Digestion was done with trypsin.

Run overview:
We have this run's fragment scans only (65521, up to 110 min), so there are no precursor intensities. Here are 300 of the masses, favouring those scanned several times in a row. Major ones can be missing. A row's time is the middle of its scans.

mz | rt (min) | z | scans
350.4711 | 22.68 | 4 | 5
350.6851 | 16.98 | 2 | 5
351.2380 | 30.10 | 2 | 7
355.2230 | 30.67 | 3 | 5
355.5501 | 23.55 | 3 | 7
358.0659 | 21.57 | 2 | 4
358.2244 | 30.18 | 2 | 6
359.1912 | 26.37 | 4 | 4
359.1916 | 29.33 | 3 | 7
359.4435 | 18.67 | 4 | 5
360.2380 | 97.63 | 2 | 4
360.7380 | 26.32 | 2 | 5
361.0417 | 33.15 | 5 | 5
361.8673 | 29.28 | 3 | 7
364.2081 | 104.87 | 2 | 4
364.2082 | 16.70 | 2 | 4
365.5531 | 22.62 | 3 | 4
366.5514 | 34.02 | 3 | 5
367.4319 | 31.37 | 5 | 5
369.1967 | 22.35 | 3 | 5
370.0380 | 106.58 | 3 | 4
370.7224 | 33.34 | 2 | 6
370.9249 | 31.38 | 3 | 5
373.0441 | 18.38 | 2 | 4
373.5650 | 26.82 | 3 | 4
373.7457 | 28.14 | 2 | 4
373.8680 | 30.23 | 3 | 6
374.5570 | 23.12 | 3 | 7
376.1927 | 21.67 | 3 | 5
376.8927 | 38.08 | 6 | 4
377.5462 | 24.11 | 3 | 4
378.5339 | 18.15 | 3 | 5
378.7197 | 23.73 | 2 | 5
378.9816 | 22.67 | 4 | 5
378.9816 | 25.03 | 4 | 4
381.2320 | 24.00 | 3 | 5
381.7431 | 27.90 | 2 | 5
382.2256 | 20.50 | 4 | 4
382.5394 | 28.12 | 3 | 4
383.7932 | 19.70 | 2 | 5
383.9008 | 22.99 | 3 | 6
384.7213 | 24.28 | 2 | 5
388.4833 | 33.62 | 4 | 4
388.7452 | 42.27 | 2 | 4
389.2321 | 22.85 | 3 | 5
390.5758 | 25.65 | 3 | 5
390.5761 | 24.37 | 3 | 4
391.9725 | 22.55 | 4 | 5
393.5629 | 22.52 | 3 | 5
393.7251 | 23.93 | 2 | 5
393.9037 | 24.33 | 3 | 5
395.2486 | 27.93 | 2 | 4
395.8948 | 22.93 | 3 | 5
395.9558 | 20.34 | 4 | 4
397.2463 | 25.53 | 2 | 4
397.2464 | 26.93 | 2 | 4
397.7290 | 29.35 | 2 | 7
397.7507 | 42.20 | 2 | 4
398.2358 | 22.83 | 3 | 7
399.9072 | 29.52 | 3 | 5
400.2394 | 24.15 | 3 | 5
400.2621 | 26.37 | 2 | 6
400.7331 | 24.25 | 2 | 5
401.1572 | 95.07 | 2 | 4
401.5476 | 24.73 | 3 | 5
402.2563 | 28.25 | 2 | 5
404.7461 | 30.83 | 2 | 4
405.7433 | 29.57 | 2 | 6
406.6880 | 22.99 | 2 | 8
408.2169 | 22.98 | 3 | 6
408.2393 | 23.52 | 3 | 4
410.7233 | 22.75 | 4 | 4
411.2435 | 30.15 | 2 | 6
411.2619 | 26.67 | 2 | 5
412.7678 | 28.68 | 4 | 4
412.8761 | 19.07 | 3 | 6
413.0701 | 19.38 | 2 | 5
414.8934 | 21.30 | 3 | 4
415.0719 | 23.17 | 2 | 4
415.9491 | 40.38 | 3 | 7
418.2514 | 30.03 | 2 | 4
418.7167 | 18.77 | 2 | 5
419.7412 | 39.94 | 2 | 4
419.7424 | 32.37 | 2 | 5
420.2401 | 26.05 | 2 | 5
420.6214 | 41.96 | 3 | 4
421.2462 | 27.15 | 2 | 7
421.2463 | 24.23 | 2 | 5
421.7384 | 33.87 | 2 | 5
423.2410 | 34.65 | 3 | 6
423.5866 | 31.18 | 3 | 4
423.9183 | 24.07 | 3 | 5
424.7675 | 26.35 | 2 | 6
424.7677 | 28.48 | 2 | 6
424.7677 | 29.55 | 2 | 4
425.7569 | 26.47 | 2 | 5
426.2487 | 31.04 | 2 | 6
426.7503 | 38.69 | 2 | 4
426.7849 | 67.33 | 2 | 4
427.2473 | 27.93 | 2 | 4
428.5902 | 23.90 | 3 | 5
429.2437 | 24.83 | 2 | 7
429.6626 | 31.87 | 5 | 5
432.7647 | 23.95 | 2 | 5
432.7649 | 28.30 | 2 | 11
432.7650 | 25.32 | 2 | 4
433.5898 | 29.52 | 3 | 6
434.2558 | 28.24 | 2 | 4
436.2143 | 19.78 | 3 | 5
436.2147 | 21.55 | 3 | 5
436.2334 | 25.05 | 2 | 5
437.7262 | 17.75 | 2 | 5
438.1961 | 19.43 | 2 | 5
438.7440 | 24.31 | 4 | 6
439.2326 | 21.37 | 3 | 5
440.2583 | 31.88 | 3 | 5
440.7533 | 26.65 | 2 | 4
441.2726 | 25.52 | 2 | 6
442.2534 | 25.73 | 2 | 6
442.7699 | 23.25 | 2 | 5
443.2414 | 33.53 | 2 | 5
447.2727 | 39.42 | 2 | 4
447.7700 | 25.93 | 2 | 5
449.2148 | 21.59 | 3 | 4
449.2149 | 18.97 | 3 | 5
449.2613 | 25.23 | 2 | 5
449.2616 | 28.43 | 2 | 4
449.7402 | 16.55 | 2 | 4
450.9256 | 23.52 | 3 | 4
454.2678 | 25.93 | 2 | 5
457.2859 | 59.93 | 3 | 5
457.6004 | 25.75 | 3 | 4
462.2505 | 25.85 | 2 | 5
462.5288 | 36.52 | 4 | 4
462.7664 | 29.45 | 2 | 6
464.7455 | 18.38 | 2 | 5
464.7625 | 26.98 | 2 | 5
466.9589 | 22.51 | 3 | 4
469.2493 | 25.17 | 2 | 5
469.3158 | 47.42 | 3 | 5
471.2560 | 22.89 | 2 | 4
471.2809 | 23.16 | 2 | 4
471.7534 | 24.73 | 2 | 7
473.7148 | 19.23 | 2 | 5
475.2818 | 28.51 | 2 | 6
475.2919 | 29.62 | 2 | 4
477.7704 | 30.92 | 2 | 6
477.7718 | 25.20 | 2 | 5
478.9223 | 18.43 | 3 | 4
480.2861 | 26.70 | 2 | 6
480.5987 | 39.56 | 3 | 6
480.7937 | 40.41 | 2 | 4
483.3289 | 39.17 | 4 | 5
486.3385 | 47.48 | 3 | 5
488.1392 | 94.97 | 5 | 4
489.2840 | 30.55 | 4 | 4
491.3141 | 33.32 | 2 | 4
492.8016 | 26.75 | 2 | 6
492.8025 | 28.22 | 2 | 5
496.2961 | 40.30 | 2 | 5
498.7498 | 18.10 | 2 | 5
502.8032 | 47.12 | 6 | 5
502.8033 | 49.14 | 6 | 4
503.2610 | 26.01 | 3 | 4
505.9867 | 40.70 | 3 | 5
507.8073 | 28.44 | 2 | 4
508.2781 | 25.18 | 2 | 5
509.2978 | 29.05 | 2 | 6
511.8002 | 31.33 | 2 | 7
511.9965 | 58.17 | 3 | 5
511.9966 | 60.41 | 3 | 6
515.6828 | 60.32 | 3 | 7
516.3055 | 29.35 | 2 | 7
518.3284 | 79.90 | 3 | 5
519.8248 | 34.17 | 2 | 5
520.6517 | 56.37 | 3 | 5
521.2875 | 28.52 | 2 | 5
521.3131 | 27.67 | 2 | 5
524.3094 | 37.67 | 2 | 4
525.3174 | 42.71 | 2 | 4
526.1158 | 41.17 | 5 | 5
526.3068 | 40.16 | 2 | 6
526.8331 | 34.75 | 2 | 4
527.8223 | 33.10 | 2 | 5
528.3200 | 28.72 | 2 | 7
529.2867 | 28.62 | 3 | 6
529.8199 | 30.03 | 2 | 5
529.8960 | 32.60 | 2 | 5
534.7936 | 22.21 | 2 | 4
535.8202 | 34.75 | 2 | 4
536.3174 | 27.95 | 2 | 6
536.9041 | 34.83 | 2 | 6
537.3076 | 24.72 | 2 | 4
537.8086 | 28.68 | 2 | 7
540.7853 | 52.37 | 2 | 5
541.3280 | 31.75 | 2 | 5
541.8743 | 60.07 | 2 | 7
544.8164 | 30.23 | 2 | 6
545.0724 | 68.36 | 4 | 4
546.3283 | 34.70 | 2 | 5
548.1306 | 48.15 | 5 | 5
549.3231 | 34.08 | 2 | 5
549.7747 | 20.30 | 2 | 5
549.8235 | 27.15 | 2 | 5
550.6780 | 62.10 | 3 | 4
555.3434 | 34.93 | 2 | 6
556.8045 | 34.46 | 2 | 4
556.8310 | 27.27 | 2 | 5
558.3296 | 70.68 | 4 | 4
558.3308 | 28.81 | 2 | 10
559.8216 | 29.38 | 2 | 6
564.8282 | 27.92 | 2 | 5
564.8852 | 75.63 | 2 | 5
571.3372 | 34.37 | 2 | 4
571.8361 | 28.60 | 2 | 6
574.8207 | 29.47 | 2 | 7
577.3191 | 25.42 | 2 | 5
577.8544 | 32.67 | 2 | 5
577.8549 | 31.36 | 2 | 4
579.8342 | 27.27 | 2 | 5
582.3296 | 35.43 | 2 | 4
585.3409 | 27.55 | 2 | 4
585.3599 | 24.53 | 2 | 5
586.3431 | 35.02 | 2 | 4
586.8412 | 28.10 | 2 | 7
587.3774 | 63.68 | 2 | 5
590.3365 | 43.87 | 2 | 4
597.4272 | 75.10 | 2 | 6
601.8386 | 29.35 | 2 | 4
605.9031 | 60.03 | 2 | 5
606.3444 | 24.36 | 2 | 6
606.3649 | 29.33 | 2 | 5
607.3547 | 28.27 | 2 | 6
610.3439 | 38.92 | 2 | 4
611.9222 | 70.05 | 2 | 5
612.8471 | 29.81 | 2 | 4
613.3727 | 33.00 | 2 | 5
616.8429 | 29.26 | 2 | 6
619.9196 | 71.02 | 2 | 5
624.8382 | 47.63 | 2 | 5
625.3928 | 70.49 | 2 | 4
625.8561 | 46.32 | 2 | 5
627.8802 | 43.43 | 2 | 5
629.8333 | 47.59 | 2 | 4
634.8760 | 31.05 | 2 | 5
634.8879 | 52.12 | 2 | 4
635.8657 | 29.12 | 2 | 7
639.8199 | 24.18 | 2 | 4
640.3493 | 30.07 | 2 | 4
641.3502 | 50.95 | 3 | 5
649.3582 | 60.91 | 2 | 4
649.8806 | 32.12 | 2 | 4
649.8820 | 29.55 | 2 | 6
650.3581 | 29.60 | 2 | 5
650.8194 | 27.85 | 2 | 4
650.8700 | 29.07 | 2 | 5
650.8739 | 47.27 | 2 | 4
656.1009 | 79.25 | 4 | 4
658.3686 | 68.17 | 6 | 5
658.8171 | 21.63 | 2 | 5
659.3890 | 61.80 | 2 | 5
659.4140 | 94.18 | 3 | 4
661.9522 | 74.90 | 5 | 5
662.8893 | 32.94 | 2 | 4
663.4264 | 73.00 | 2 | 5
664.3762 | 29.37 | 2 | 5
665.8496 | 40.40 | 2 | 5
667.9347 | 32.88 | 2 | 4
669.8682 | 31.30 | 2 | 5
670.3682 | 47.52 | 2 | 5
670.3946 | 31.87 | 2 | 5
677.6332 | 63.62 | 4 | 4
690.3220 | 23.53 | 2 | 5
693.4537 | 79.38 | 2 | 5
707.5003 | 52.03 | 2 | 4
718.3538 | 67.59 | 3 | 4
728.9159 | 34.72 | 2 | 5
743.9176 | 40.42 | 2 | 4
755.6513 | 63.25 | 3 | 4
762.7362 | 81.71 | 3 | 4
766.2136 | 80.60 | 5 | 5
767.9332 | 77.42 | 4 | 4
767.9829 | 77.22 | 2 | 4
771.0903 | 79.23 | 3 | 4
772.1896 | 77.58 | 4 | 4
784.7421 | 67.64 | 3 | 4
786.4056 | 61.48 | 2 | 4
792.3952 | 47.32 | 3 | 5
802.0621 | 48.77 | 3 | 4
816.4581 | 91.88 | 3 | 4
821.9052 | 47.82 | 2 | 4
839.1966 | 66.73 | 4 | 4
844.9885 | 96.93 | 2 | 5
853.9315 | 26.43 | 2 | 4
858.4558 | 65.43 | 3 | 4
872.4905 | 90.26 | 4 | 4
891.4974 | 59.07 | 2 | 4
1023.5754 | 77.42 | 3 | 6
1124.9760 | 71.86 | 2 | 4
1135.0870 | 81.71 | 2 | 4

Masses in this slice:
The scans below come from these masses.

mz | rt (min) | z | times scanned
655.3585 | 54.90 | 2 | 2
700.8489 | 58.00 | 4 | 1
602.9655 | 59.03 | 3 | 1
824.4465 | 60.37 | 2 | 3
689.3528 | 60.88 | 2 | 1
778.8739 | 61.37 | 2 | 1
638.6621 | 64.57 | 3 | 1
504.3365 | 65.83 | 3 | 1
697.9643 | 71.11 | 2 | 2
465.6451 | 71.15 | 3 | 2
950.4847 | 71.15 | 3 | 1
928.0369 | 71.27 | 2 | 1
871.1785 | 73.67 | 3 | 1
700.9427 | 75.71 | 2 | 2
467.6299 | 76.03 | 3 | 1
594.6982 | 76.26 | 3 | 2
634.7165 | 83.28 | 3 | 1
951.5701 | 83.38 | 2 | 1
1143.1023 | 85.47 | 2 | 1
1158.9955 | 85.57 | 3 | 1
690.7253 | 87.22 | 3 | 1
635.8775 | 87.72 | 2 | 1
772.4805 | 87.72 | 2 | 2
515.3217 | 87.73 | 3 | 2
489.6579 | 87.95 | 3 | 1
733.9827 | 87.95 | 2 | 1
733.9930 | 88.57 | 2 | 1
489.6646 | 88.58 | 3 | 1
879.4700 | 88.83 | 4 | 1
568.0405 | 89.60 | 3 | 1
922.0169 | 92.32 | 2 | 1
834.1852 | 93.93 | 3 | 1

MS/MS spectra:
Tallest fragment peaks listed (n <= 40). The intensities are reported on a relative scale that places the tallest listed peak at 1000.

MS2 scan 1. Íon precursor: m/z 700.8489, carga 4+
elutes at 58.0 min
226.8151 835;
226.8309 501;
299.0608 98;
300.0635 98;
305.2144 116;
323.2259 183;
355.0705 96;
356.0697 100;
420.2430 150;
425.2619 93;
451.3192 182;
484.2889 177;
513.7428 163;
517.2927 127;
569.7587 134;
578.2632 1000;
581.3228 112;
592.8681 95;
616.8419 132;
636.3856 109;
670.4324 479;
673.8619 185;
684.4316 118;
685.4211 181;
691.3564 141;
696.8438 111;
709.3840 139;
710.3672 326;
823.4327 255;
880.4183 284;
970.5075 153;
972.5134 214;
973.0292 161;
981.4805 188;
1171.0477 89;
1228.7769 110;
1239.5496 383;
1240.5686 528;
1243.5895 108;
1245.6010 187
ID: (+304.21)-RAEMLQQANALDERESFSNMR
Certainty: 90%
Runners-up: -
Peak identities: y8^2 513.7428, y9^2 +E 578.2632, b6^2 517.2927, b7^2 +Q 581.3228, b8^2 +A 616.8419, b9^2 +N 673.8619, b10^2 +A 709.3840, b12^2 +LD 823.4327, intact tag 305.2144

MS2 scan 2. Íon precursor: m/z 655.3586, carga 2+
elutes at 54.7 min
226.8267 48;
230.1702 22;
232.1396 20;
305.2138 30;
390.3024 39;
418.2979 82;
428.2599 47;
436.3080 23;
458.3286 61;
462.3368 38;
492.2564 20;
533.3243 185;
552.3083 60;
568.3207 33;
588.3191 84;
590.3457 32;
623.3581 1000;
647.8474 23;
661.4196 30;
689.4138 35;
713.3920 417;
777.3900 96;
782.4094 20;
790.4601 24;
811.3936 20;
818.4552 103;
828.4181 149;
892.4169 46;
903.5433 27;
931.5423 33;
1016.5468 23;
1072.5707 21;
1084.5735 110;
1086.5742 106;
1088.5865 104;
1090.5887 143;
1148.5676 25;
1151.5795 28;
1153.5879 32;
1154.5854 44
ID: (+304.21)-LN(+0.98)GVELM(+15.99)GR
Certainty: 99%
Runners-up: -
Peak identities: y2 +GR 232.1396, y4 +LM(+15.99) 492.2564, y7 +GVE 777.3900, y8 +N(+0.98) 892.4169, b1 +(+304.21)-L 418.2979, b2 +N(+0.98) 533.3243, b3 +G 590.3457, b4 +V 689.4138, b5 +E 818.4552, b6 +L 931.5423, y4-64 428.2599, y7-64 713.3920, y8-64 828.4181, a1 390.3024, a4 661.4196, a5 790.4601, a6 903.5433, parent-64^2 623.3581, intact tag 305.2138

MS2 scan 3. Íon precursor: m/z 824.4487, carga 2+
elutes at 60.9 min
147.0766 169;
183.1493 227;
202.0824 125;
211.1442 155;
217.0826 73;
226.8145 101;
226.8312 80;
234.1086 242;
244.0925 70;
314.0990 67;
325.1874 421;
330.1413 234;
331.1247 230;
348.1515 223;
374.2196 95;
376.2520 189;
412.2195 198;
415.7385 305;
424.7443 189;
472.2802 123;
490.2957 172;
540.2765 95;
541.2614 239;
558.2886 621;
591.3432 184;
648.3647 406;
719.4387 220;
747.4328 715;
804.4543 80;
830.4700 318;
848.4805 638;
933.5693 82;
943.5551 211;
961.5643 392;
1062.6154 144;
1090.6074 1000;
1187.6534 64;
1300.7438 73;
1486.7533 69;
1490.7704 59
ID: (+304.21)-ANTGVTLEPINSQ
Certainty: 99%
Runners-up: -
Peak identities: y1 +Q 147.0766, y2 +S 234.1086, y3 +N 348.1515, y5 +PI 558.2886, b1 +(+304.21)-A 376.2520, b2 +N 490.2957, b3 +T 591.3432, b4 +G 648.3647, b5 +V 747.4328, b6 +T 848.4805, b7 +L 961.5643, b8 +E 1090.6074, b9 +P 1187.6534, b10 +I 1300.7438, y2-17 217.0826, y3-18 330.1413, y3-17 331.1247, y5-18 540.2765, y5-17 541.2614, b2-18 472.2802, b6-18 830.4700, b7-18 943.5551, a5 719.4387, a7 933.5693, a8 1062.6154, internal-PI-28 183.1493, internal-NS 202.0824, internal-PI 211.1442, internal-PIN 325.1874, internal-PINS 412.2195

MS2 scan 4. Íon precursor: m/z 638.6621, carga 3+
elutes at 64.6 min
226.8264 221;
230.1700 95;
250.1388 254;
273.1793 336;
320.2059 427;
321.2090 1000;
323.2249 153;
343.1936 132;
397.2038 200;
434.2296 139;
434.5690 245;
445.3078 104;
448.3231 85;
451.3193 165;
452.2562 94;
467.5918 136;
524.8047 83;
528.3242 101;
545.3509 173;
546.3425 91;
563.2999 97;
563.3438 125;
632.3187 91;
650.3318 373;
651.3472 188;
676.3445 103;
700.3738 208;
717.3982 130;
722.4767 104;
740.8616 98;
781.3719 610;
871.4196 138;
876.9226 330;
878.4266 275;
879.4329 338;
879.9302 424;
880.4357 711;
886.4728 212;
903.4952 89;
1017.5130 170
ID: (+304.21)-EESMVMSVGDTLRR
Certainty: 99%
Runners-up: -
Peak identities: y4 545.3509, y4^2 273.1793, y6 +GD 717.3982, y8 +SV 903.4952, y8^2 452.2562, y12^2 676.3445, y13^2 +E 740.8616, b2 +(+304.21)-EE 563.2999, b3 +S 650.3318, b4 +M 781.3719, b5 +V 880.4357, y4-17 528.3242, y6-17 700.3738, y8-17 886.4728, y9-17 1017.5130, b3-18 632.3187

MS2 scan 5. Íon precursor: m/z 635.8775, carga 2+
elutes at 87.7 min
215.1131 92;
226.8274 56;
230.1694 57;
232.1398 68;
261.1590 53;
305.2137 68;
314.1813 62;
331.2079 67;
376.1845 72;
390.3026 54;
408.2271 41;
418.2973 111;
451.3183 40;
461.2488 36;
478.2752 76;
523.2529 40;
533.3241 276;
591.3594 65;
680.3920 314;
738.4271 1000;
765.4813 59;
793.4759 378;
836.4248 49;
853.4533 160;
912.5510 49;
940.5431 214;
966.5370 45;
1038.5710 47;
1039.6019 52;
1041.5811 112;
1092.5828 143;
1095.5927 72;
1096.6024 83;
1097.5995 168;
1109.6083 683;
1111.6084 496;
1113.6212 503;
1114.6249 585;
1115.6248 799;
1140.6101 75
ID: (+304.21)-IDFLFVGR
Certainty: 75%
Runners-up: (+304.21)-IDFIFVGR (prob. 25%)
Peak identities (first sequence): y2 +GR 232.1398, y3 +V 331.2079, y4 +F 478.2752, y5 +L 591.3594, y6 +F 738.4271, y7 +D 853.4533, b1 +(+304.21)-I 418.2973, b2 +D 533.3241, b3 +F 680.3920, b4 +L 793.4759, b5 +F 940.5431, b6 +V 1039.6019, y2-17 215.1131, y3-17 314.1813, y4-17 461.2488, y7-17 836.4248, a1 390.3026, a4 765.4813, a5 912.5510, internal-FL 261.1590, internal-DFL 376.1845, internal-FLF 408.2271, internal-DFLF 523.2529, intact tag 305.2137

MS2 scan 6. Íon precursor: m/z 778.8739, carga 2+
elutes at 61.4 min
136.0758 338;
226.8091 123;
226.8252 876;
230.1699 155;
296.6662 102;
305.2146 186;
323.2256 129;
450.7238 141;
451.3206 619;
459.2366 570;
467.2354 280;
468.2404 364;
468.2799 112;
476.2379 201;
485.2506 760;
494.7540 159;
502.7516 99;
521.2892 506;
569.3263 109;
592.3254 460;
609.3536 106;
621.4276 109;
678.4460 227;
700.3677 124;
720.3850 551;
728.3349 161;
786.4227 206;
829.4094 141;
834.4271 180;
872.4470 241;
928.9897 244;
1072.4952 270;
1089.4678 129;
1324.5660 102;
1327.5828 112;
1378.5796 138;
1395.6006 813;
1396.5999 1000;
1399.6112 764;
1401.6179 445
ID: (+304.21)-YTMEQDFYR
Certainty: 99%
Runners-up: -
Peak identities: y3 +FYR 485.2506, y5 +QD 728.3349, y8 +TME 1089.4678, b1 +(+304.21)-Y 468.2799, b2 +T 569.3263, b3 +M 700.3677, b4 +E 829.4094, b6 +QD 1072.4952, Y immonium 136.0758, intact tag 305.2146

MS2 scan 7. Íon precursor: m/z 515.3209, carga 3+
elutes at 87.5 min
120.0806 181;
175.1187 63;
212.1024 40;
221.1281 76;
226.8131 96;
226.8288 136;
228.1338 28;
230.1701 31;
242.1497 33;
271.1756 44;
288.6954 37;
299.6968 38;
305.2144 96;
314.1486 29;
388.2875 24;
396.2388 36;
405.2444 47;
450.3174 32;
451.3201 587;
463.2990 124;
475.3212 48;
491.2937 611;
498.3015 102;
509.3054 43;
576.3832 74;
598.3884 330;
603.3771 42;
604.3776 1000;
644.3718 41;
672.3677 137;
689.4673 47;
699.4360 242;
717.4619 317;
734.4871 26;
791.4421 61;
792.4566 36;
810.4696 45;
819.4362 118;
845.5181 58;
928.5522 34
ID: (+304.21)-WLLQTFK(+304.21)
Certainty: 99%
Runners-up: -
Peak identities: y1 +K(+304.21) 451.3201, y2 +F 598.3884, y2^2 299.6968, y3 +T 699.4360, b1 +(+304.21)-W 491.2937, b2 +L 604.3776, b3 +L 717.4619, b4 +Q 845.5181, y4-17 810.4696, y4-18^2 405.2444, b5-18 928.5522, a1 463.2990, a2 576.3832, a3 689.4673, internal-LQ 242.1497, F immonium 120.0806, intact tag 305.2144

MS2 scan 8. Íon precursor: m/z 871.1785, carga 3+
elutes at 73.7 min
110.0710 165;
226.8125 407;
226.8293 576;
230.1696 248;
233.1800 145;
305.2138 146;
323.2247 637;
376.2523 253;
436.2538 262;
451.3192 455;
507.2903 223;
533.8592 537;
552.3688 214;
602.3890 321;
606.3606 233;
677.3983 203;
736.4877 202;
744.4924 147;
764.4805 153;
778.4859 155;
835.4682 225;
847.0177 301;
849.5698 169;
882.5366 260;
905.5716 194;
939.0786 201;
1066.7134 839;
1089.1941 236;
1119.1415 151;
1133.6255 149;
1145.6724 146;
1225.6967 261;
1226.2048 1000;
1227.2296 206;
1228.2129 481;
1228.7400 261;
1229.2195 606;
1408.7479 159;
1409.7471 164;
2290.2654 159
ID: none found

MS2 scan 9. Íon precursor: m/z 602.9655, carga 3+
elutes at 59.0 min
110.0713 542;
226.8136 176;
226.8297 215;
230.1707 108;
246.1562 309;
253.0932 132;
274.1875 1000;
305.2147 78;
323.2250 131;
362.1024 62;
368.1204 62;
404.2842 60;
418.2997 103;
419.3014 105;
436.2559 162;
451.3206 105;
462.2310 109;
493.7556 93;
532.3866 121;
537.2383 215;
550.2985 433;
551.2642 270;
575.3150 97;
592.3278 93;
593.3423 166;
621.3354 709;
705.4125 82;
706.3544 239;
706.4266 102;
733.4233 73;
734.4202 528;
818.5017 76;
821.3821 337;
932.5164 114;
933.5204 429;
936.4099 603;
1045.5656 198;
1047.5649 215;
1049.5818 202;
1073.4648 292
ID: (+304.21)-MNALHDDMLSEAR
Certainty: 99%
Runners-up: -
Peak identities: y2 +AR 246.1562, y4 +SE 462.2310, y5 +L 575.3150, y6 +M 706.3544, y7 +D 821.3821, y8 +D 936.4099, y9 +H 1073.4648, y9^2 537.2383, b1 +(+304.21)-M 436.2559, b2 +N 550.2985, b3 +A 621.3354, b4 +L 734.4202, b6^2 +HD 493.7556, b7^2 +D 551.2642, a3 593.3423, a4 706.4266, internal-HD 253.0932, internal-DDM 362.1024, internal-HDD 368.1204, H immonium 110.0713, intact tag 305.2147

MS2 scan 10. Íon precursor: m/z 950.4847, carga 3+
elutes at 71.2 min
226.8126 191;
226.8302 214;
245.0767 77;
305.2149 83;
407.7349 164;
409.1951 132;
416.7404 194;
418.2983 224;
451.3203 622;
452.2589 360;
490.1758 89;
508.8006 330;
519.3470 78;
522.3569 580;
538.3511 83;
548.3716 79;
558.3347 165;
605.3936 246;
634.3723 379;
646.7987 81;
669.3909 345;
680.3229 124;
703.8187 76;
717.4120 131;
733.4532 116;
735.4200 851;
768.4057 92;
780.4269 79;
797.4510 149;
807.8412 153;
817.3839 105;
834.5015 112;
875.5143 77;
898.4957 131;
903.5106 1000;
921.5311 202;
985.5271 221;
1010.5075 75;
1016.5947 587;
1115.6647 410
ID: (+304.21)-LTDTPAIVSTDADEMSTQM(+15.99)AK(+304.21)
Certainty: 99%
Runners-up: -
Peak identities: y1 +K(+304.21) 451.3203, y2 +A 522.3569, y3 +M(+15.99) 669.3909, y4 +Q 797.4510, y5 +T 898.4957, y6 +S 985.5271, b1 +(+304.21)-L 418.2983, b2 +T 519.3470, b3 +D 634.3723, b4 +T 735.4200, b6 +PA 903.5106, b7 +I 1016.5947, b8 +V 1115.6647, y3-64 605.3936, y4-64 733.4532, y4-17 780.4269, y5-64 834.5015, y6-64 921.5311, b4-18 717.4120, a6 875.5143, internal-DE 245.0767, intact tag 305.2149

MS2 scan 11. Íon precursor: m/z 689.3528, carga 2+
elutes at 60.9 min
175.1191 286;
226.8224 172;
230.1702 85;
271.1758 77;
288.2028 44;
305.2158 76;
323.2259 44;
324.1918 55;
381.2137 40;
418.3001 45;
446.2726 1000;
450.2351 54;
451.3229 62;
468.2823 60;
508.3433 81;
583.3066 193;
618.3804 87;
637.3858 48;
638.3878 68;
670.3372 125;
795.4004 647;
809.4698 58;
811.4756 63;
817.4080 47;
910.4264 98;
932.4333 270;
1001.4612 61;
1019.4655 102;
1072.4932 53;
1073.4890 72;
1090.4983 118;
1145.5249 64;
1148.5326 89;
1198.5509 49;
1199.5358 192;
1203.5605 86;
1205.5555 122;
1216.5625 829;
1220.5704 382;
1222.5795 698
ID: (+304.21)-YDSFDSALR
Certainty: 99%
Runners-up: -
Peak identities: y1 +R 175.1191, y2 +L 288.2028, y4 +SA 446.2726, y7 +SFD 795.4004, y8 +D 910.4264, b1 +(+304.21)-Y 468.2823, b2 +D 583.3066, b3 +S 670.3372, b4 +F 817.4080, b5 +D 932.4333, b6 +S 1019.4655, b7 +A 1090.4983, y2-17 271.1758, b6-18 1001.4612, b7-18 1072.4932, intact tag 305.2158

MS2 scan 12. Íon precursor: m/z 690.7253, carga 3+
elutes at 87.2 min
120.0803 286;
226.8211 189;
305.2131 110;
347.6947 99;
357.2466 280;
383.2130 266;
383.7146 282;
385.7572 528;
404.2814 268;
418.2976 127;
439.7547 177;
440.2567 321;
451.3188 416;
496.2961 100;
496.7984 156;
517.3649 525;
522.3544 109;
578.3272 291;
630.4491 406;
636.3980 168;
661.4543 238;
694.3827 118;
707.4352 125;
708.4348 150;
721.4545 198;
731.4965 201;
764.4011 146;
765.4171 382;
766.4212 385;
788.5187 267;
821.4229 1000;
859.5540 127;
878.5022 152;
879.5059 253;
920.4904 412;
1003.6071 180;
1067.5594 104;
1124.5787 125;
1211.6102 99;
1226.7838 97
ID: (+304.21)-VLLTGASGFVGSNFLQR
Certainty: 99%
Runners-up: -
Peak identities: y6 764.4011, y7 +G 821.4229, y8 +V 920.4904, y9 +F 1067.5594, y10 +G 1124.5787, y11 +S 1211.6102, b1 +(+304.21)-V 404.2814, b2 +L 517.3649, b3 +L 630.4491, b4 +T 731.4965, b5 +G 788.5187, b6 +A 859.5540, b8 +SG 1003.6071, F immonium 120.0803, intact tag 305.2131

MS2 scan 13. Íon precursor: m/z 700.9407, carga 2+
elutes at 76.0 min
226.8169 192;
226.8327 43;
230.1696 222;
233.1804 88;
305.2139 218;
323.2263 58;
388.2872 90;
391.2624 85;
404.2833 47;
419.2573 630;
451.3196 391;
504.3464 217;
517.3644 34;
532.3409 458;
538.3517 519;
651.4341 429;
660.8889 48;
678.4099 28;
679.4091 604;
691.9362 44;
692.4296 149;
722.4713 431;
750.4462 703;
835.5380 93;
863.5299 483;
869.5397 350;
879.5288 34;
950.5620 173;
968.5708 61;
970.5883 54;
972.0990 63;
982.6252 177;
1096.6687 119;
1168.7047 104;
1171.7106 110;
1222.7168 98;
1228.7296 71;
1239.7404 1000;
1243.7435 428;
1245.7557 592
ID: (+304.21)-NLFALSK(+304.21)
Certainty: 99%
Runners-up: -
Peak identities: y1 +K(+304.21) 451.3196, y2 +S 538.3517, y3 +L 651.4341, y4 +A 722.4713, y5 +F 869.5397, y6 +L 982.6252, b1 +(+304.21)-N 419.2573, b2 +L 532.3409, b3 +F 679.4091, b4 +A 750.4462, b5 +L 863.5299, b6 +S 950.5620, a1 391.2624, a2 504.3464, a5 835.5380, parent-18^2 691.9362, parent-17^2 692.4296, intact tag 305.2139

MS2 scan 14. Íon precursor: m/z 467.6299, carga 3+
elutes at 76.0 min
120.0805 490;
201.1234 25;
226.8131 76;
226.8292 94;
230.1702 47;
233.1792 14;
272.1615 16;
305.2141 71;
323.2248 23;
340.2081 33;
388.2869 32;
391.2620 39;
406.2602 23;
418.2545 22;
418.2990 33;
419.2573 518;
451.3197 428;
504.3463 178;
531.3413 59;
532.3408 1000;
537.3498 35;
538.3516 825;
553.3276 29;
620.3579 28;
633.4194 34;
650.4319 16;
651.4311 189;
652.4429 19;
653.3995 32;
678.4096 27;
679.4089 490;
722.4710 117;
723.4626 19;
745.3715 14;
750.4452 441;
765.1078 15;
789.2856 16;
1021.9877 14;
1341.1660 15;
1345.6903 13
Same neutral mass as scan 13, in a different charge state and at about the same time. The peaks in common include scan 13's b1, b2, b3, b4, y1, y2, y3 and y4.
ID: (+304.21)-NLFALSK(+304.21)
Certainty: 98%
Runners-up: -
Peak identities: y1 +K(+304.21) 451.3197, y2 +S 538.3516, y3 +L 651.4311, y4 +A 722.4710, b1 +(+304.21)-N 419.2573, b2 +L 532.3408, b3 +F 679.4089, b4 +A 750.4452, y3-18 633.4194, a1 391.2620, a2 504.3463, internal-LS 201.1234, internal-ALS 272.1615, F immonium 120.0805, intact tag 305.2141

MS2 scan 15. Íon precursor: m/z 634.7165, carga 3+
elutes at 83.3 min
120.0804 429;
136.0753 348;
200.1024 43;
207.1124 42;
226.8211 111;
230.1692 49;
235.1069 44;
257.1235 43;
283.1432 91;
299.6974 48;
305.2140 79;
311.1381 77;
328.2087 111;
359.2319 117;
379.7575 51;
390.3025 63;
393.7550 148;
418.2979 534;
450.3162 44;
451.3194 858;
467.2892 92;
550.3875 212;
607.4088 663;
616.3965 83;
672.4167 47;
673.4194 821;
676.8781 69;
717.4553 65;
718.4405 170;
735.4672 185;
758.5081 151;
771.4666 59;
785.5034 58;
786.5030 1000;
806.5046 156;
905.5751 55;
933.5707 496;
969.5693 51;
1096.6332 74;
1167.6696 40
ID: (+304.21)-LPTGIFYAQGVK(+304.21)
Certainty: 99%
Runners-up: -
Peak identities: y1 +K(+304.21) 451.3194, y2 +V 550.3875, y3 +G 607.4088, y4 +Q 735.4672, y5 +A 806.5046, y6 +Y 969.5693, b1 +(+304.21)-L 418.2979, b3 +PT 616.3965, b4 +G 673.4194, b5 +I 786.5030, b6 +F 933.5707, b7 +Y 1096.6332, b8 +A 1167.6696, y4-18 717.4553, y4-17 718.4405, a1 390.3025, a5 758.5081, a6 905.5751, internal-AQ 200.1024, internal-YA-28 207.1124, internal-YA 235.1069, internal-AQG 257.1235, internal-FY-28 283.1432, internal-FY 311.1381, F immonium 120.0804, Y immonium 136.0753, intact tag 305.2140

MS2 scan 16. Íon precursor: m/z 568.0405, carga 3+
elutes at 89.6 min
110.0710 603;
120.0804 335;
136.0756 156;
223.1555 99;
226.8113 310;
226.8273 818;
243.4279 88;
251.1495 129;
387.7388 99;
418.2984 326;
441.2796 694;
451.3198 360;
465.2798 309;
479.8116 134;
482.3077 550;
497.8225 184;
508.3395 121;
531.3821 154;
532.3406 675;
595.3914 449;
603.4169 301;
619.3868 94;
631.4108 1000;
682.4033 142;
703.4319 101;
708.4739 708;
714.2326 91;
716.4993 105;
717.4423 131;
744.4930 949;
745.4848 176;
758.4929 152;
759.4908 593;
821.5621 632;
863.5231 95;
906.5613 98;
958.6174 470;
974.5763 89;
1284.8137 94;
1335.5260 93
ID: (+304.21)-LNVIHLILPPLR
Certainty: 99%
Runners-up: -
Peak identities: y4 482.3077, y5 +L 595.3914, y6 +I 708.4739, y7 +L 821.5621, y8 +H 958.6174, y8^2 479.8116, y11 +NVI 1284.8137, b1 +(+304.21)-L 418.2984, b2 +N 532.3406, b3 +V 631.4108, b4 +I 744.4930, b5^2 +H 441.2796, b6^2 +L 497.8225, y4-17 465.2798, a3 603.4169, a4 716.4993, internal-IH-28 223.1555, internal-IH 251.1495, H immonium 110.0710

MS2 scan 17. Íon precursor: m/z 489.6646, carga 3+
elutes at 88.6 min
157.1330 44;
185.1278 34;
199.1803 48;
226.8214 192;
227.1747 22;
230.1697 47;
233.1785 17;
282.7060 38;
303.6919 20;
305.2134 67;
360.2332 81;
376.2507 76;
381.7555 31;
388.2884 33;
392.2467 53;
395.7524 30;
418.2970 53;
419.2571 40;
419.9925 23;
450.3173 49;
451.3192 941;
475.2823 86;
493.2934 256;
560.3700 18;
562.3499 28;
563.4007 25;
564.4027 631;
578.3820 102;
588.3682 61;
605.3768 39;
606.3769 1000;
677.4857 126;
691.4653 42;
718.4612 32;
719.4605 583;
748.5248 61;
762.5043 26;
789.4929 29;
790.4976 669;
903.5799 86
ID: (+304.21)-STLLALLK(+304.21)
Certainty: 99%
Runners-up: -
Peak identities: y1 +K(+304.21) 451.3192, y2 +L 564.4027, y2^2 282.7060, y3 +L 677.4857, y4 +A 748.5248, b1 +(+304.21)-S 392.2467, b2 +T 493.2934, b3 +L 606.3769, b4 +L 719.4605, b5 +A 790.4976, b6 +L 903.5799, b2-18 475.2823, b3-18 588.3682, a3 578.3820, a4 691.4653, a5 762.5043, internal-LA-28 157.1330, internal-LA 185.1278, internal-LL-28 199.1803, internal-LL 227.1747, intact tag 305.2134

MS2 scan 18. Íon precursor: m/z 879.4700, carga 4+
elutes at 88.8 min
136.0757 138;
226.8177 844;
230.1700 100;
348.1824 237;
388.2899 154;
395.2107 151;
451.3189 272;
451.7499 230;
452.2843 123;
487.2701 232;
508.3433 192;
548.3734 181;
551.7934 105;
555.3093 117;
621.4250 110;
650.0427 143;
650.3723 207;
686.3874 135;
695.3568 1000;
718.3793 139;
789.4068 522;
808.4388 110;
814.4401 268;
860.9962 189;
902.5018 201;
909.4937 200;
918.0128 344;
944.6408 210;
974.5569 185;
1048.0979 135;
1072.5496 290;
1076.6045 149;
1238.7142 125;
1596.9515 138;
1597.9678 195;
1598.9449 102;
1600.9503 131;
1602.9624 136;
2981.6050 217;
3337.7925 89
ID: (+304.21)-SYYALAESVK(+304.21)NIFGYQYTIPTHQGR
Certainty: 99%
Runners-up: -
Peak identities: y6 695.3568, y6^2 348.1824, y7 +I 808.4388, y8 +T 909.4937, y9 +Y 1072.5496, b2 +(+304.21)-SY 555.3093, b3 +Y 718.3793, b4 +A 789.4068, b5 +L 902.5018, b10^2 860.9962, b11^2 +N 918.0128, b12^2 +I 974.5569, b13^2 +F 1048.0979, b14^2 +G 1076.6045, Y immonium 136.0757
Probably mixed in: (+304.21)-FFSQPLLLGK(+304.21), 2+, precursor 879.54. Ions: y1 451.3189, y2 508.3433, y3 621.4250, b3 686.3874, b4 814.4401, y6 944.6408

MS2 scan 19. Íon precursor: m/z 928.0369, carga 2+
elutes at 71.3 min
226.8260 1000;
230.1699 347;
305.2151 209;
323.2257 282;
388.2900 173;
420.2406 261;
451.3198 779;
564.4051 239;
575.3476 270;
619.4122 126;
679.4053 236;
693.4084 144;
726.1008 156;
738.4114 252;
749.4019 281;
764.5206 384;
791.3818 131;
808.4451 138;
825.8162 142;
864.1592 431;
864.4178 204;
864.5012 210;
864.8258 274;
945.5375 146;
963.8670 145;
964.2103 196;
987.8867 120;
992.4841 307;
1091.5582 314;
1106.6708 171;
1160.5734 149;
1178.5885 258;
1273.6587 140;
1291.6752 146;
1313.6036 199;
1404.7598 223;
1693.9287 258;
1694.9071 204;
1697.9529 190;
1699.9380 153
ID: (+304.21)-DLTDDQVSLIK(+304.21)
Certainty: 99%
Runners-up: -
Peak identities: y1 +K(+304.21) 451.3198, y2 +I 564.4051, y4 +SL 764.5206, y7 +DQV 1106.6708, b1 +(+304.21)-D 420.2406, b4 +LTD 749.4019, b5 +D 864.4178, b6 +Q 992.4841, b7 +V 1091.5582, b8 +S 1178.5885, b9 +L 1291.6752, b10 +I 1404.7598, b8-18 1160.5734, b9-18 1273.6587, intact tag 305.2151

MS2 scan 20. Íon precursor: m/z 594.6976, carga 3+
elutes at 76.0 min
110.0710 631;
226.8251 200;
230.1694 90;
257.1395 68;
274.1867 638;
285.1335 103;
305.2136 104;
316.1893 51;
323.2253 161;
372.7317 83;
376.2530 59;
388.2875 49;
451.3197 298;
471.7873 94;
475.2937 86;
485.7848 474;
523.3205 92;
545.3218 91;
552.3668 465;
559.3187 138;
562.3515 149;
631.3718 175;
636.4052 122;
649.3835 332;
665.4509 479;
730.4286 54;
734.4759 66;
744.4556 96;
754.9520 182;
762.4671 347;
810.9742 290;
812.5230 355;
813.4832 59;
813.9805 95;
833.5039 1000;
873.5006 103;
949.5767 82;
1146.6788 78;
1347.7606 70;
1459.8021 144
ID: (+304.21)-TGVSLAHFLTK(+304.21)
Certainty: 99%
Runners-up: -
Peak identities: y1 +K(+304.21) 451.3197, y2 +T 552.3668, y3 +L 665.4509, y4 +F 812.5230, y5 +H 949.5767, y5^2 475.2937, b3 +(+304.21)-TGV 562.3515, b4 +S 649.3835, b5 +L 762.4671, b6 +A 833.5039, b7^2 +H 485.7848, b8^2 +F 559.3187, b4-18 631.3718, b5-18 744.4556, a5 734.4759, internal-HF-28 257.1395, internal-HF 285.1335, H immonium 110.0710, intact tag 305.2136

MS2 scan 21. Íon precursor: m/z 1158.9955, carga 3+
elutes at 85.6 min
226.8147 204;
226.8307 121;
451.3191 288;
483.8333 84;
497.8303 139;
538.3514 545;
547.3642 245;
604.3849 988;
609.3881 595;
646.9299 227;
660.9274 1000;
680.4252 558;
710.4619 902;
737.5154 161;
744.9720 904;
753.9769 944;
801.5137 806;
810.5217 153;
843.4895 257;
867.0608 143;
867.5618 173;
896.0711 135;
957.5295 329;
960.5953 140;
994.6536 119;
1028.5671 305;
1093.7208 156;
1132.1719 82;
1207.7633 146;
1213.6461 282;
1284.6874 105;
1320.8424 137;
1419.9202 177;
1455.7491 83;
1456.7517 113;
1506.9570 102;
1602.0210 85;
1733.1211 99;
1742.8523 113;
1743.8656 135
ID: (+304.21)-K(+304.21)GSIVNIVSIIGETGNAGQANYAASK(+304.21)
Certainty: 99%
Runners-up: -
Peak identities: y1 +K(+304.21) 451.3191, y2 +S 538.3514, y3 +A 609.3881, y4 +A 680.4252, y5 +Y 843.4895, y6 +N 957.5295, y7 +A 1028.5671, y9 +GQ 1213.6461, y10 +A 1284.6874, y12 +GN 1455.7491, y15 +GET 1742.8523, b1 +(+304.21)-K(+304.21) 737.5154, b4 +GSI 994.6536, b4^2 497.8303, b5 +V 1093.7208, b5^2 547.3642, b6 +N 1207.7633, b6^2 604.3849, b7 +I 1320.8424, b7^2 660.9274, b8 +V 1419.9202, b8^2 710.4619, b9 +S 1506.9570, b9^2 753.9769, b10^2 +I 810.5217, b11 +I 1733.1211, b11^2 867.0608, b9-18^2 744.9720, b10-18 1602.0210, b10-18^2 801.5137, b11^2 isotope 867.5618, y12 isotope 1456.7517, y15 isotope 1743.8656

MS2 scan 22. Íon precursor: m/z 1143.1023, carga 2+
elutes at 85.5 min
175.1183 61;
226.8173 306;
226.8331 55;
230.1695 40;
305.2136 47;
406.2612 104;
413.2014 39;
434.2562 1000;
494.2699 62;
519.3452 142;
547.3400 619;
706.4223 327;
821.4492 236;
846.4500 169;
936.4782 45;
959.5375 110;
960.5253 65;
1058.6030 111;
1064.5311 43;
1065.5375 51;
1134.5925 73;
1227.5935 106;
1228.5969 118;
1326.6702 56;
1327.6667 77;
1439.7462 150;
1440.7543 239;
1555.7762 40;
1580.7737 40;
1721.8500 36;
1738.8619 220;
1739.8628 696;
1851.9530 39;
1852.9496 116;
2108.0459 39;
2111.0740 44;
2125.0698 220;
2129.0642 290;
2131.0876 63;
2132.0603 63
ID: (+304.21)-EIPSDIVYQDDLVTAFR
Certainty: 99%
Runners-up: -
Peak identities: y1 +R 175.1183, y4 +TAF 494.2699, y6 +LV 706.4223, y7 +D 821.4492, y8 +D 936.4782, y9 +Q 1064.5311, y10 +Y 1227.5935, y11 +V 1326.6702, y12 +I 1439.7462, y15 +PSD 1738.8619, y16 +I 1851.9530, b1 +(+304.21)-E 434.2562, b2 +I 547.3400, b5 +PSD 846.4500, b6 +I 959.5375, b7 +V 1058.6030, b16 2111.0740, y15-17 1721.8500, a1 406.2612, a2 519.3452, parent-17^2 1134.5925, internal-IPSD 413.2014, intact tag 305.2136, y9 isotope 1065.5375, y10 isotope 1228.5969, y11 isotope 1327.6667, y12 isotope 1440.7543

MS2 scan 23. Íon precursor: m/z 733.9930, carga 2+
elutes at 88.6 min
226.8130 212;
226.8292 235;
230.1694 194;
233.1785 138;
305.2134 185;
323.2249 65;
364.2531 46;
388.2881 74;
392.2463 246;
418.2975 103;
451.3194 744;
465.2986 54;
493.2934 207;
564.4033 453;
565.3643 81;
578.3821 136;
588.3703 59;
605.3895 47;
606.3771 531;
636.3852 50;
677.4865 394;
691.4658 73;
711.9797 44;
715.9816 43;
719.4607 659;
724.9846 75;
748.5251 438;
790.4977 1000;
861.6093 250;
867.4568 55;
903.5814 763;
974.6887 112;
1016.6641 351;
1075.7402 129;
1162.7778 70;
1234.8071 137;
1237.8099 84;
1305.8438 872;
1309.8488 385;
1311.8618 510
Same neutral mass as scan 17, at another charge and at about the same time. Recurring here: scan 17's b3, b4, b5, b6, y1, y2, y3 and y4.
ID: (+304.21)-STLLALLK(+304.21)
Certainty: 99%
Runners-up: -
Peak identities: y1 +K(+304.21) 451.3194, y2 +L 564.4033, y3 +L 677.4865, y4 +A 748.5251, y5 +L 861.6093, y6 +L 974.6887, y7 +T 1075.7402, b1 +(+304.21)-S 392.2463, b2 +T 493.2934, b3 +L 606.3771, b4 +L 719.4607, b5 +A 790.4977, b6 +L 903.5814, b7 +L 1016.6641, b3-18 588.3703, a1 364.2531, a2 465.2986, a3 578.3821, a4 691.4658, parent-18^2 724.9846, intact tag 305.2134

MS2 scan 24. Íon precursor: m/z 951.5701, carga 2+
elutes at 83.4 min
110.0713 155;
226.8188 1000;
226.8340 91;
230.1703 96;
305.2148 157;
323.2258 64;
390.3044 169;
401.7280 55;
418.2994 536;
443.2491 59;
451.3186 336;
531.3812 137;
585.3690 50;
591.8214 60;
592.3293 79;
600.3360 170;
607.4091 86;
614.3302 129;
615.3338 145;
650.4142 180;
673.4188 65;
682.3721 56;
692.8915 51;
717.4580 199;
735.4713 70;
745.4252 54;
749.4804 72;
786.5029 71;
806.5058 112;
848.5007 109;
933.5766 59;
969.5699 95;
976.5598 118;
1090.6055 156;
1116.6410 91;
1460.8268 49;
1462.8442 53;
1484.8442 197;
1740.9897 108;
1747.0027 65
Same neutral mass as scan 15, at another charge and at about the same time. The peaks in common include that scan's b4, b5, b6, y1, y3, y4, y5 and y6.
ID: (+304.21)-LPTGIFYAQGVK(+304.21)
Certainty: 99%
Runners-up: -
Peak identities: y1 +K(+304.21) 451.3186, y3 +GV 607.4091, y4 +Q 735.4713, y5 +A 806.5058, y6 +Y 969.5699, y7 +F 1116.6410, y11 1484.8442, b1 +(+304.21)-L 418.2994, b4 +PTG 673.4188, b5 +I 786.5029, b6 +F 933.5766, y4-18 717.4580, a1 390.3044, intact tag 305.2148

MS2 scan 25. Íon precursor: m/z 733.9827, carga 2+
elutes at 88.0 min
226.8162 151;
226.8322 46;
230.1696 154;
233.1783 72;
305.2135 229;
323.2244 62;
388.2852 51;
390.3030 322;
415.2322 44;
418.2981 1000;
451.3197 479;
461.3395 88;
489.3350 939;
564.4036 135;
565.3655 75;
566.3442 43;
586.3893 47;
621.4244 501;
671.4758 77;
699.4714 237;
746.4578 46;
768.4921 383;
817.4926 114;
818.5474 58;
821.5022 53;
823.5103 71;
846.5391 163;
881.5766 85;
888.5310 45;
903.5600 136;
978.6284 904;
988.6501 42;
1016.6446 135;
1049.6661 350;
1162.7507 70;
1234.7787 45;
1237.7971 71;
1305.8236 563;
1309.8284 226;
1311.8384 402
ID: (+304.21)-LAPLFGLK(+304.21)
Certainty: 99%
Runners-up: -
Peak identities: y1 +K(+304.21) 451.3197, y2 +L 564.4036, y3 +G 621.4244, y4 +F 768.4921, y5 +L 881.5766, y6 +P 978.6284, y7 +A 1049.6661, b1 +(+304.21)-L 418.2981, b2 +A 489.3350, b3 +P 586.3893, b4 +L 699.4714, b5 +F 846.5391, b6 +G 903.5600, b7 +L 1016.6446, a1 390.3030, a2 461.3395, a4 671.4758, a5 818.5474, a7 988.6501, internal-PLFG 415.2322, intact tag 305.2135

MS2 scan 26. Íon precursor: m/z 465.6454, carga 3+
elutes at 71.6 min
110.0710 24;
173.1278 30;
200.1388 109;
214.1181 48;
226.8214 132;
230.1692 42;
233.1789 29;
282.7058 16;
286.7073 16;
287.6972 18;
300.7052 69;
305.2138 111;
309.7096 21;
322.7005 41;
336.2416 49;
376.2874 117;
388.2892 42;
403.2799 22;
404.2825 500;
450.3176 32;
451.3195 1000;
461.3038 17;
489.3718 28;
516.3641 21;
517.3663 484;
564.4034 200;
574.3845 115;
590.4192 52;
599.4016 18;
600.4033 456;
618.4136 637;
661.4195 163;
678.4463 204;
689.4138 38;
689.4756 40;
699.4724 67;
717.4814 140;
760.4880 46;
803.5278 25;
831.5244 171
ID: (+304.21)-VLTVNIK(+304.21)
Certainty: 98%
Runners-up: -
Peak identities: y1 +K(+304.21) 451.3195, y2 +I 564.4034, y2^2 282.7058, y3 +N 678.4463, b1 +(+304.21)-V 404.2825, b2 +L 517.3663, b3 +T 618.4136, b4 +V 717.4814, b5 +N 831.5244, y3-17 661.4195, y4-17 760.4880, b3-18 600.4033, b4-18 699.4724, a1 376.2874, a2 489.3718, a3 590.4192, a5 803.5278, internal-VN 214.1181, intact tag 305.2138

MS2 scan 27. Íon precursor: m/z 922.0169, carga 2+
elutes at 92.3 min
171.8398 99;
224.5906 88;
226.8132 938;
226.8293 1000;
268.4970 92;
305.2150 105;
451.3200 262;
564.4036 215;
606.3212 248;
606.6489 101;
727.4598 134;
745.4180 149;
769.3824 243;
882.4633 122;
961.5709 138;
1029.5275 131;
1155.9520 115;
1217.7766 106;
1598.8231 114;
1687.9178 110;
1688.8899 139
ID: (+304.21)-WDYIFSYIK(+304.21)
Certainty: 99%
Runners-up: -
Peak identities: y1 +K(+304.21) 451.3200, y2 +I 564.4036, y3 +Y 727.4598, y5 +FS 961.5709, b2 +(+304.21)-WD 606.3212, b3 +Y 769.3824, b4 +I 882.4633, b5 +F 1029.5275, intact tag 305.2150

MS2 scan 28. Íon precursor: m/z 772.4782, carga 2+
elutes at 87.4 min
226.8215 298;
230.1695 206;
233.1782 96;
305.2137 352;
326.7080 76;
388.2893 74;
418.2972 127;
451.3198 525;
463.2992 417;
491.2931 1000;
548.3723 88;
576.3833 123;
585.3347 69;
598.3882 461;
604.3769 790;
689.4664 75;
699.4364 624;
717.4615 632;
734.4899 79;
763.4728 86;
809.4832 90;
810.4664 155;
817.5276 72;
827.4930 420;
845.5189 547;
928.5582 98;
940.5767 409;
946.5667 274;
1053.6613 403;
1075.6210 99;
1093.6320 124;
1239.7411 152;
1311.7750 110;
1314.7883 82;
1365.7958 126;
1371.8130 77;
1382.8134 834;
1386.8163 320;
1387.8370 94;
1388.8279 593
The same neutral mass as scan 7, in a different charge state and at about the same time. Shared peaks include that scan's b1, b2, b3, b4, y1, y2 and y3.
ID: (+304.21)-WLLQTFK(+304.21)
Certainty: 99%
Runners-up: -
Peak identities: y1 +K(+304.21) 451.3198, y2 +F 598.3882, y3 +T 699.4364, y4 +Q 827.4930, y5 +L 940.5767, y6 +L 1053.6613, b1 +(+304.21)-W 491.2931, b2 +L 604.3769, b3 +L 717.4615, b4 +Q 845.5189, b5 +T 946.5667, b6 +F 1093.6320, y4-18 809.4832, y4-17 810.4664, b5-18 928.5582, b6-18 1075.6210, a1 463.2992, a2 576.3833, a3 689.4664, a4 817.5276, parent-18^2 763.4728, intact tag 305.2137

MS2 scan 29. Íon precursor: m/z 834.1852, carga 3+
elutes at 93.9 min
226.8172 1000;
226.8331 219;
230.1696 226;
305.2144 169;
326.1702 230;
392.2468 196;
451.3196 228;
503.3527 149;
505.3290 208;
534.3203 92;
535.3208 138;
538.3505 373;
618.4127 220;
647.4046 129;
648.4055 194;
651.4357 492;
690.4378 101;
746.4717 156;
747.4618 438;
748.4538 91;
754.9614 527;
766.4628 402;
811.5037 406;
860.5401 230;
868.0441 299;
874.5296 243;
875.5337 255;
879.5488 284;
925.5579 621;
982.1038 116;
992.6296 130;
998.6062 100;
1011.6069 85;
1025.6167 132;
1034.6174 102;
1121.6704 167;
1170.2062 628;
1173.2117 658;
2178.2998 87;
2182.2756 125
ID: (+304.21)-SILEISK(+304.21)EILDLSK(+304.21)
Certainty: 99%
Runners-up: -
Peak identities: y1 +K(+304.21) 451.3196, y2 +S 538.3505, y3 +L 651.4357, y4 +D 766.4628, y5 +L 879.5488, y6 +I 992.6296, y7 +E 1121.6704, y12^2 998.6062, b1 +(+304.21)-S 392.2468, b2 +I 505.3290, b3 +L 618.4127, b4 +E 747.4618, b5 +I 860.5401, b7^2 +SK(+304.21) 690.4378, b8^2 +E 754.9614, b9^2 +I 811.5037, b10^2 +L 868.0441, b11^2 +D 925.5579, b12^2 +L 982.1038, b13^2 +S 1025.6167, y4-18 748.4538, intact tag 305.2144

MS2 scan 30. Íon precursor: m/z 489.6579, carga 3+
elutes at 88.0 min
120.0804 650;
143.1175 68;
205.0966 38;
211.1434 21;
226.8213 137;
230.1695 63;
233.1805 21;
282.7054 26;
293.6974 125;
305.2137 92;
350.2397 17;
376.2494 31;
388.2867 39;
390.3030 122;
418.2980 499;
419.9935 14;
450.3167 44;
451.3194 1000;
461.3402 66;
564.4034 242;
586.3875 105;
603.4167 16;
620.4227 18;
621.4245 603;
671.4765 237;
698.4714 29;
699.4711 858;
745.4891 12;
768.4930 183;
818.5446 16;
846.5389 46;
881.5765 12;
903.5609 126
The same neutral mass as scan 25, at another charge and at about the same time. The peaks in common include that scan's b4, b5, b6, y1, y2, y3, y4 and y5.
ID: (+304.21)-LAPLFGLK(+304.21)
Certainty: 99%
Runners-up: -
Peak identities: y1 +K(+304.21) 451.3194, y2 +L 564.4034, y2^2 282.7054, y3 +G 621.4245, y4 +F 768.4930, y5 +L 881.5765, b1 +(+304.21)-L 418.2980, b3 +AP 586.3875, b4 +L 699.4711, b5 +F 846.5389, b6 +G 903.5609, y3-18 603.4167, a1 390.3030, a2 461.3402, a4 671.4765, a5 818.5446, internal-FG 205.0966, internal-PL 211.1434, F immonium 120.0804, intact tag 305.2137

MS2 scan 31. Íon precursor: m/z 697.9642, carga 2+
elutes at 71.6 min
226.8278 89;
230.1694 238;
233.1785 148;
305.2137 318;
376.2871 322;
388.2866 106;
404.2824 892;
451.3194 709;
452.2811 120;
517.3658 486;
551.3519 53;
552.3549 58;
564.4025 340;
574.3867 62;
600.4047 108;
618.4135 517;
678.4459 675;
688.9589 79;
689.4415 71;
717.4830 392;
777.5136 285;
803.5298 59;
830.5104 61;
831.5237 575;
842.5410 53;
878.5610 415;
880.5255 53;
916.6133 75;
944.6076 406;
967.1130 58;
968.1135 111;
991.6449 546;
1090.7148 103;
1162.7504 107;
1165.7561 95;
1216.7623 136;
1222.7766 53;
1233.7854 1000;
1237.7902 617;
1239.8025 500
Same neutral mass as scan 26, in a different charge state and at about the same time. Recurring here: that scan's b1, b2, b3, b4, b5, y1, y2 and y3.
ID: (+304.21)-VLTVNIK(+304.21)
Certainty: 99%
Runners-up: -
Peak identities: y1 +K(+304.21) 451.3194, y2 +I 564.4025, y3 +N 678.4459, y4 +V 777.5136, y5 +T 878.5610, y6 +L 991.6449, b1 +(+304.21)-V 404.2824, b2 +L 517.3658, b3 +T 618.4135, b4 +V 717.4830, b5 +N 831.5237, b6 +I 944.6076, b3-18 600.4047, a1 376.2871, a5 803.5298, a6 916.6133, parent-18^2 688.9589, intact tag 305.2137

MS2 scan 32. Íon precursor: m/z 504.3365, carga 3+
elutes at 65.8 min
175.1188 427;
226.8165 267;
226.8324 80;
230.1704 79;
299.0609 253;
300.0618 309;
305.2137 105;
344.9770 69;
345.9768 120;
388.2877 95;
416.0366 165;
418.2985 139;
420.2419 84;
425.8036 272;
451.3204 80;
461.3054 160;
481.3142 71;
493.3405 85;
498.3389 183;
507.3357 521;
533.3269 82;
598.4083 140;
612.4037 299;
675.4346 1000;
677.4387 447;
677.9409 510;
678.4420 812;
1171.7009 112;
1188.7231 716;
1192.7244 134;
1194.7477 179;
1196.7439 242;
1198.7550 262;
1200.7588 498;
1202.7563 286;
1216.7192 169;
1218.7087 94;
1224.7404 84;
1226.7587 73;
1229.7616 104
ID: (+304.21)-LK(+304.21)YPLIR
Certainty: 75%
Runners-up: -
Peak identities: y1 +R 175.1188, y4 +PLI 498.3389, b1 +(+304.21)-L 418.2985, b2^2 +K(+304.21) 425.8036, b3^2 +Y 507.3357, b5^2 +PL 612.4037, y4-17 481.3142, intact tag 305.2137

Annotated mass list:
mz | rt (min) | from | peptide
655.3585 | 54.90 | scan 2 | (+304.21)-LN(+0.98)GVELM(+15.99)GR
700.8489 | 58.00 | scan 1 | (+304.21)-RAEMLQQANALDERESFSNMR
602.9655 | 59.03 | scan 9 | (+304.21)-MNALHDDMLSEAR
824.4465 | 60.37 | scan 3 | (+304.21)-ANTGVTLEPINSQ
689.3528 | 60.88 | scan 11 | (+304.21)-YDSFDSALR
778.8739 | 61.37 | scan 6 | (+304.21)-YTMEQDFYR
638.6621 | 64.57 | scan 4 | (+304.21)-EESMVMSVGDTLRR
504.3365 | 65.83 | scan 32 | (+304.21)-LK(+304.21)YPLIR (uncertain)
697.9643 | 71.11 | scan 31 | (+304.21)-VLTVNIK(+304.21)
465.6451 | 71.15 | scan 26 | (+304.21)-VLTVNIK(+304.21)
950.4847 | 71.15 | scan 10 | (+304.21)-LTDTPAIVSTDADEMSTQM(+15.99)AK(+304.21)
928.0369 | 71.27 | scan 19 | (+304.21)-DLTDDQVSLIK(+304.21)
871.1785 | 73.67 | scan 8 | unlabelled
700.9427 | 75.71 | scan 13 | (+304.21)-NLFALSK(+304.21)
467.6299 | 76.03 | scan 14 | (+304.21)-NLFALSK(+304.21)
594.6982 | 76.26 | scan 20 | (+304.21)-TGVSLAHFLTK(+304.21)
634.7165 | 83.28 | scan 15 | (+304.21)-LPTGIFYAQGVK(+304.21)
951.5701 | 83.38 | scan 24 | (+304.21)-LPTGIFYAQGVK(+304.21)
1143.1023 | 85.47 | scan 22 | (+304.21)-EIPSDIVYQDDLVTAFR
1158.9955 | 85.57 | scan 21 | (+304.21)-K(+304.21)GSIVNIVSIIGETGNAGQANYAASK(+304.21)
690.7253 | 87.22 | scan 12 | (+304.21)-VLLTGASGFVGSNFLQR
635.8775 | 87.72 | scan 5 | (+304.21)-IDFLFVGR (I or L uncertain)
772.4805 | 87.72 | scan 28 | (+304.21)-WLLQTFK(+304.21)
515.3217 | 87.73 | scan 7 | (+304.21)-WLLQTFK(+304.21)
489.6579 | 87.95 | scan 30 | (+304.21)-LAPLFGLK(+304.21)
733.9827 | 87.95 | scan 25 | (+304.21)-LAPLFGLK(+304.21)
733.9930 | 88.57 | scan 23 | (+304.21)-STLLALLK(+304.21)
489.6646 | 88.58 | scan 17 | (+304.21)-STLLALLK(+304.21)
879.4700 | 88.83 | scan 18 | (+304.21)-SYYALAESVK(+304.21)NIFGYQYTIPTHQGR
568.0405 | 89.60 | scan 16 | (+304.21)-LNVIHLILPPLR
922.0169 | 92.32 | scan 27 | (+304.21)-WDYIFSYIK(+304.21)
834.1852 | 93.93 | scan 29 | (+304.21)-SILEISK(+304.21)EILDLSK(+304.21)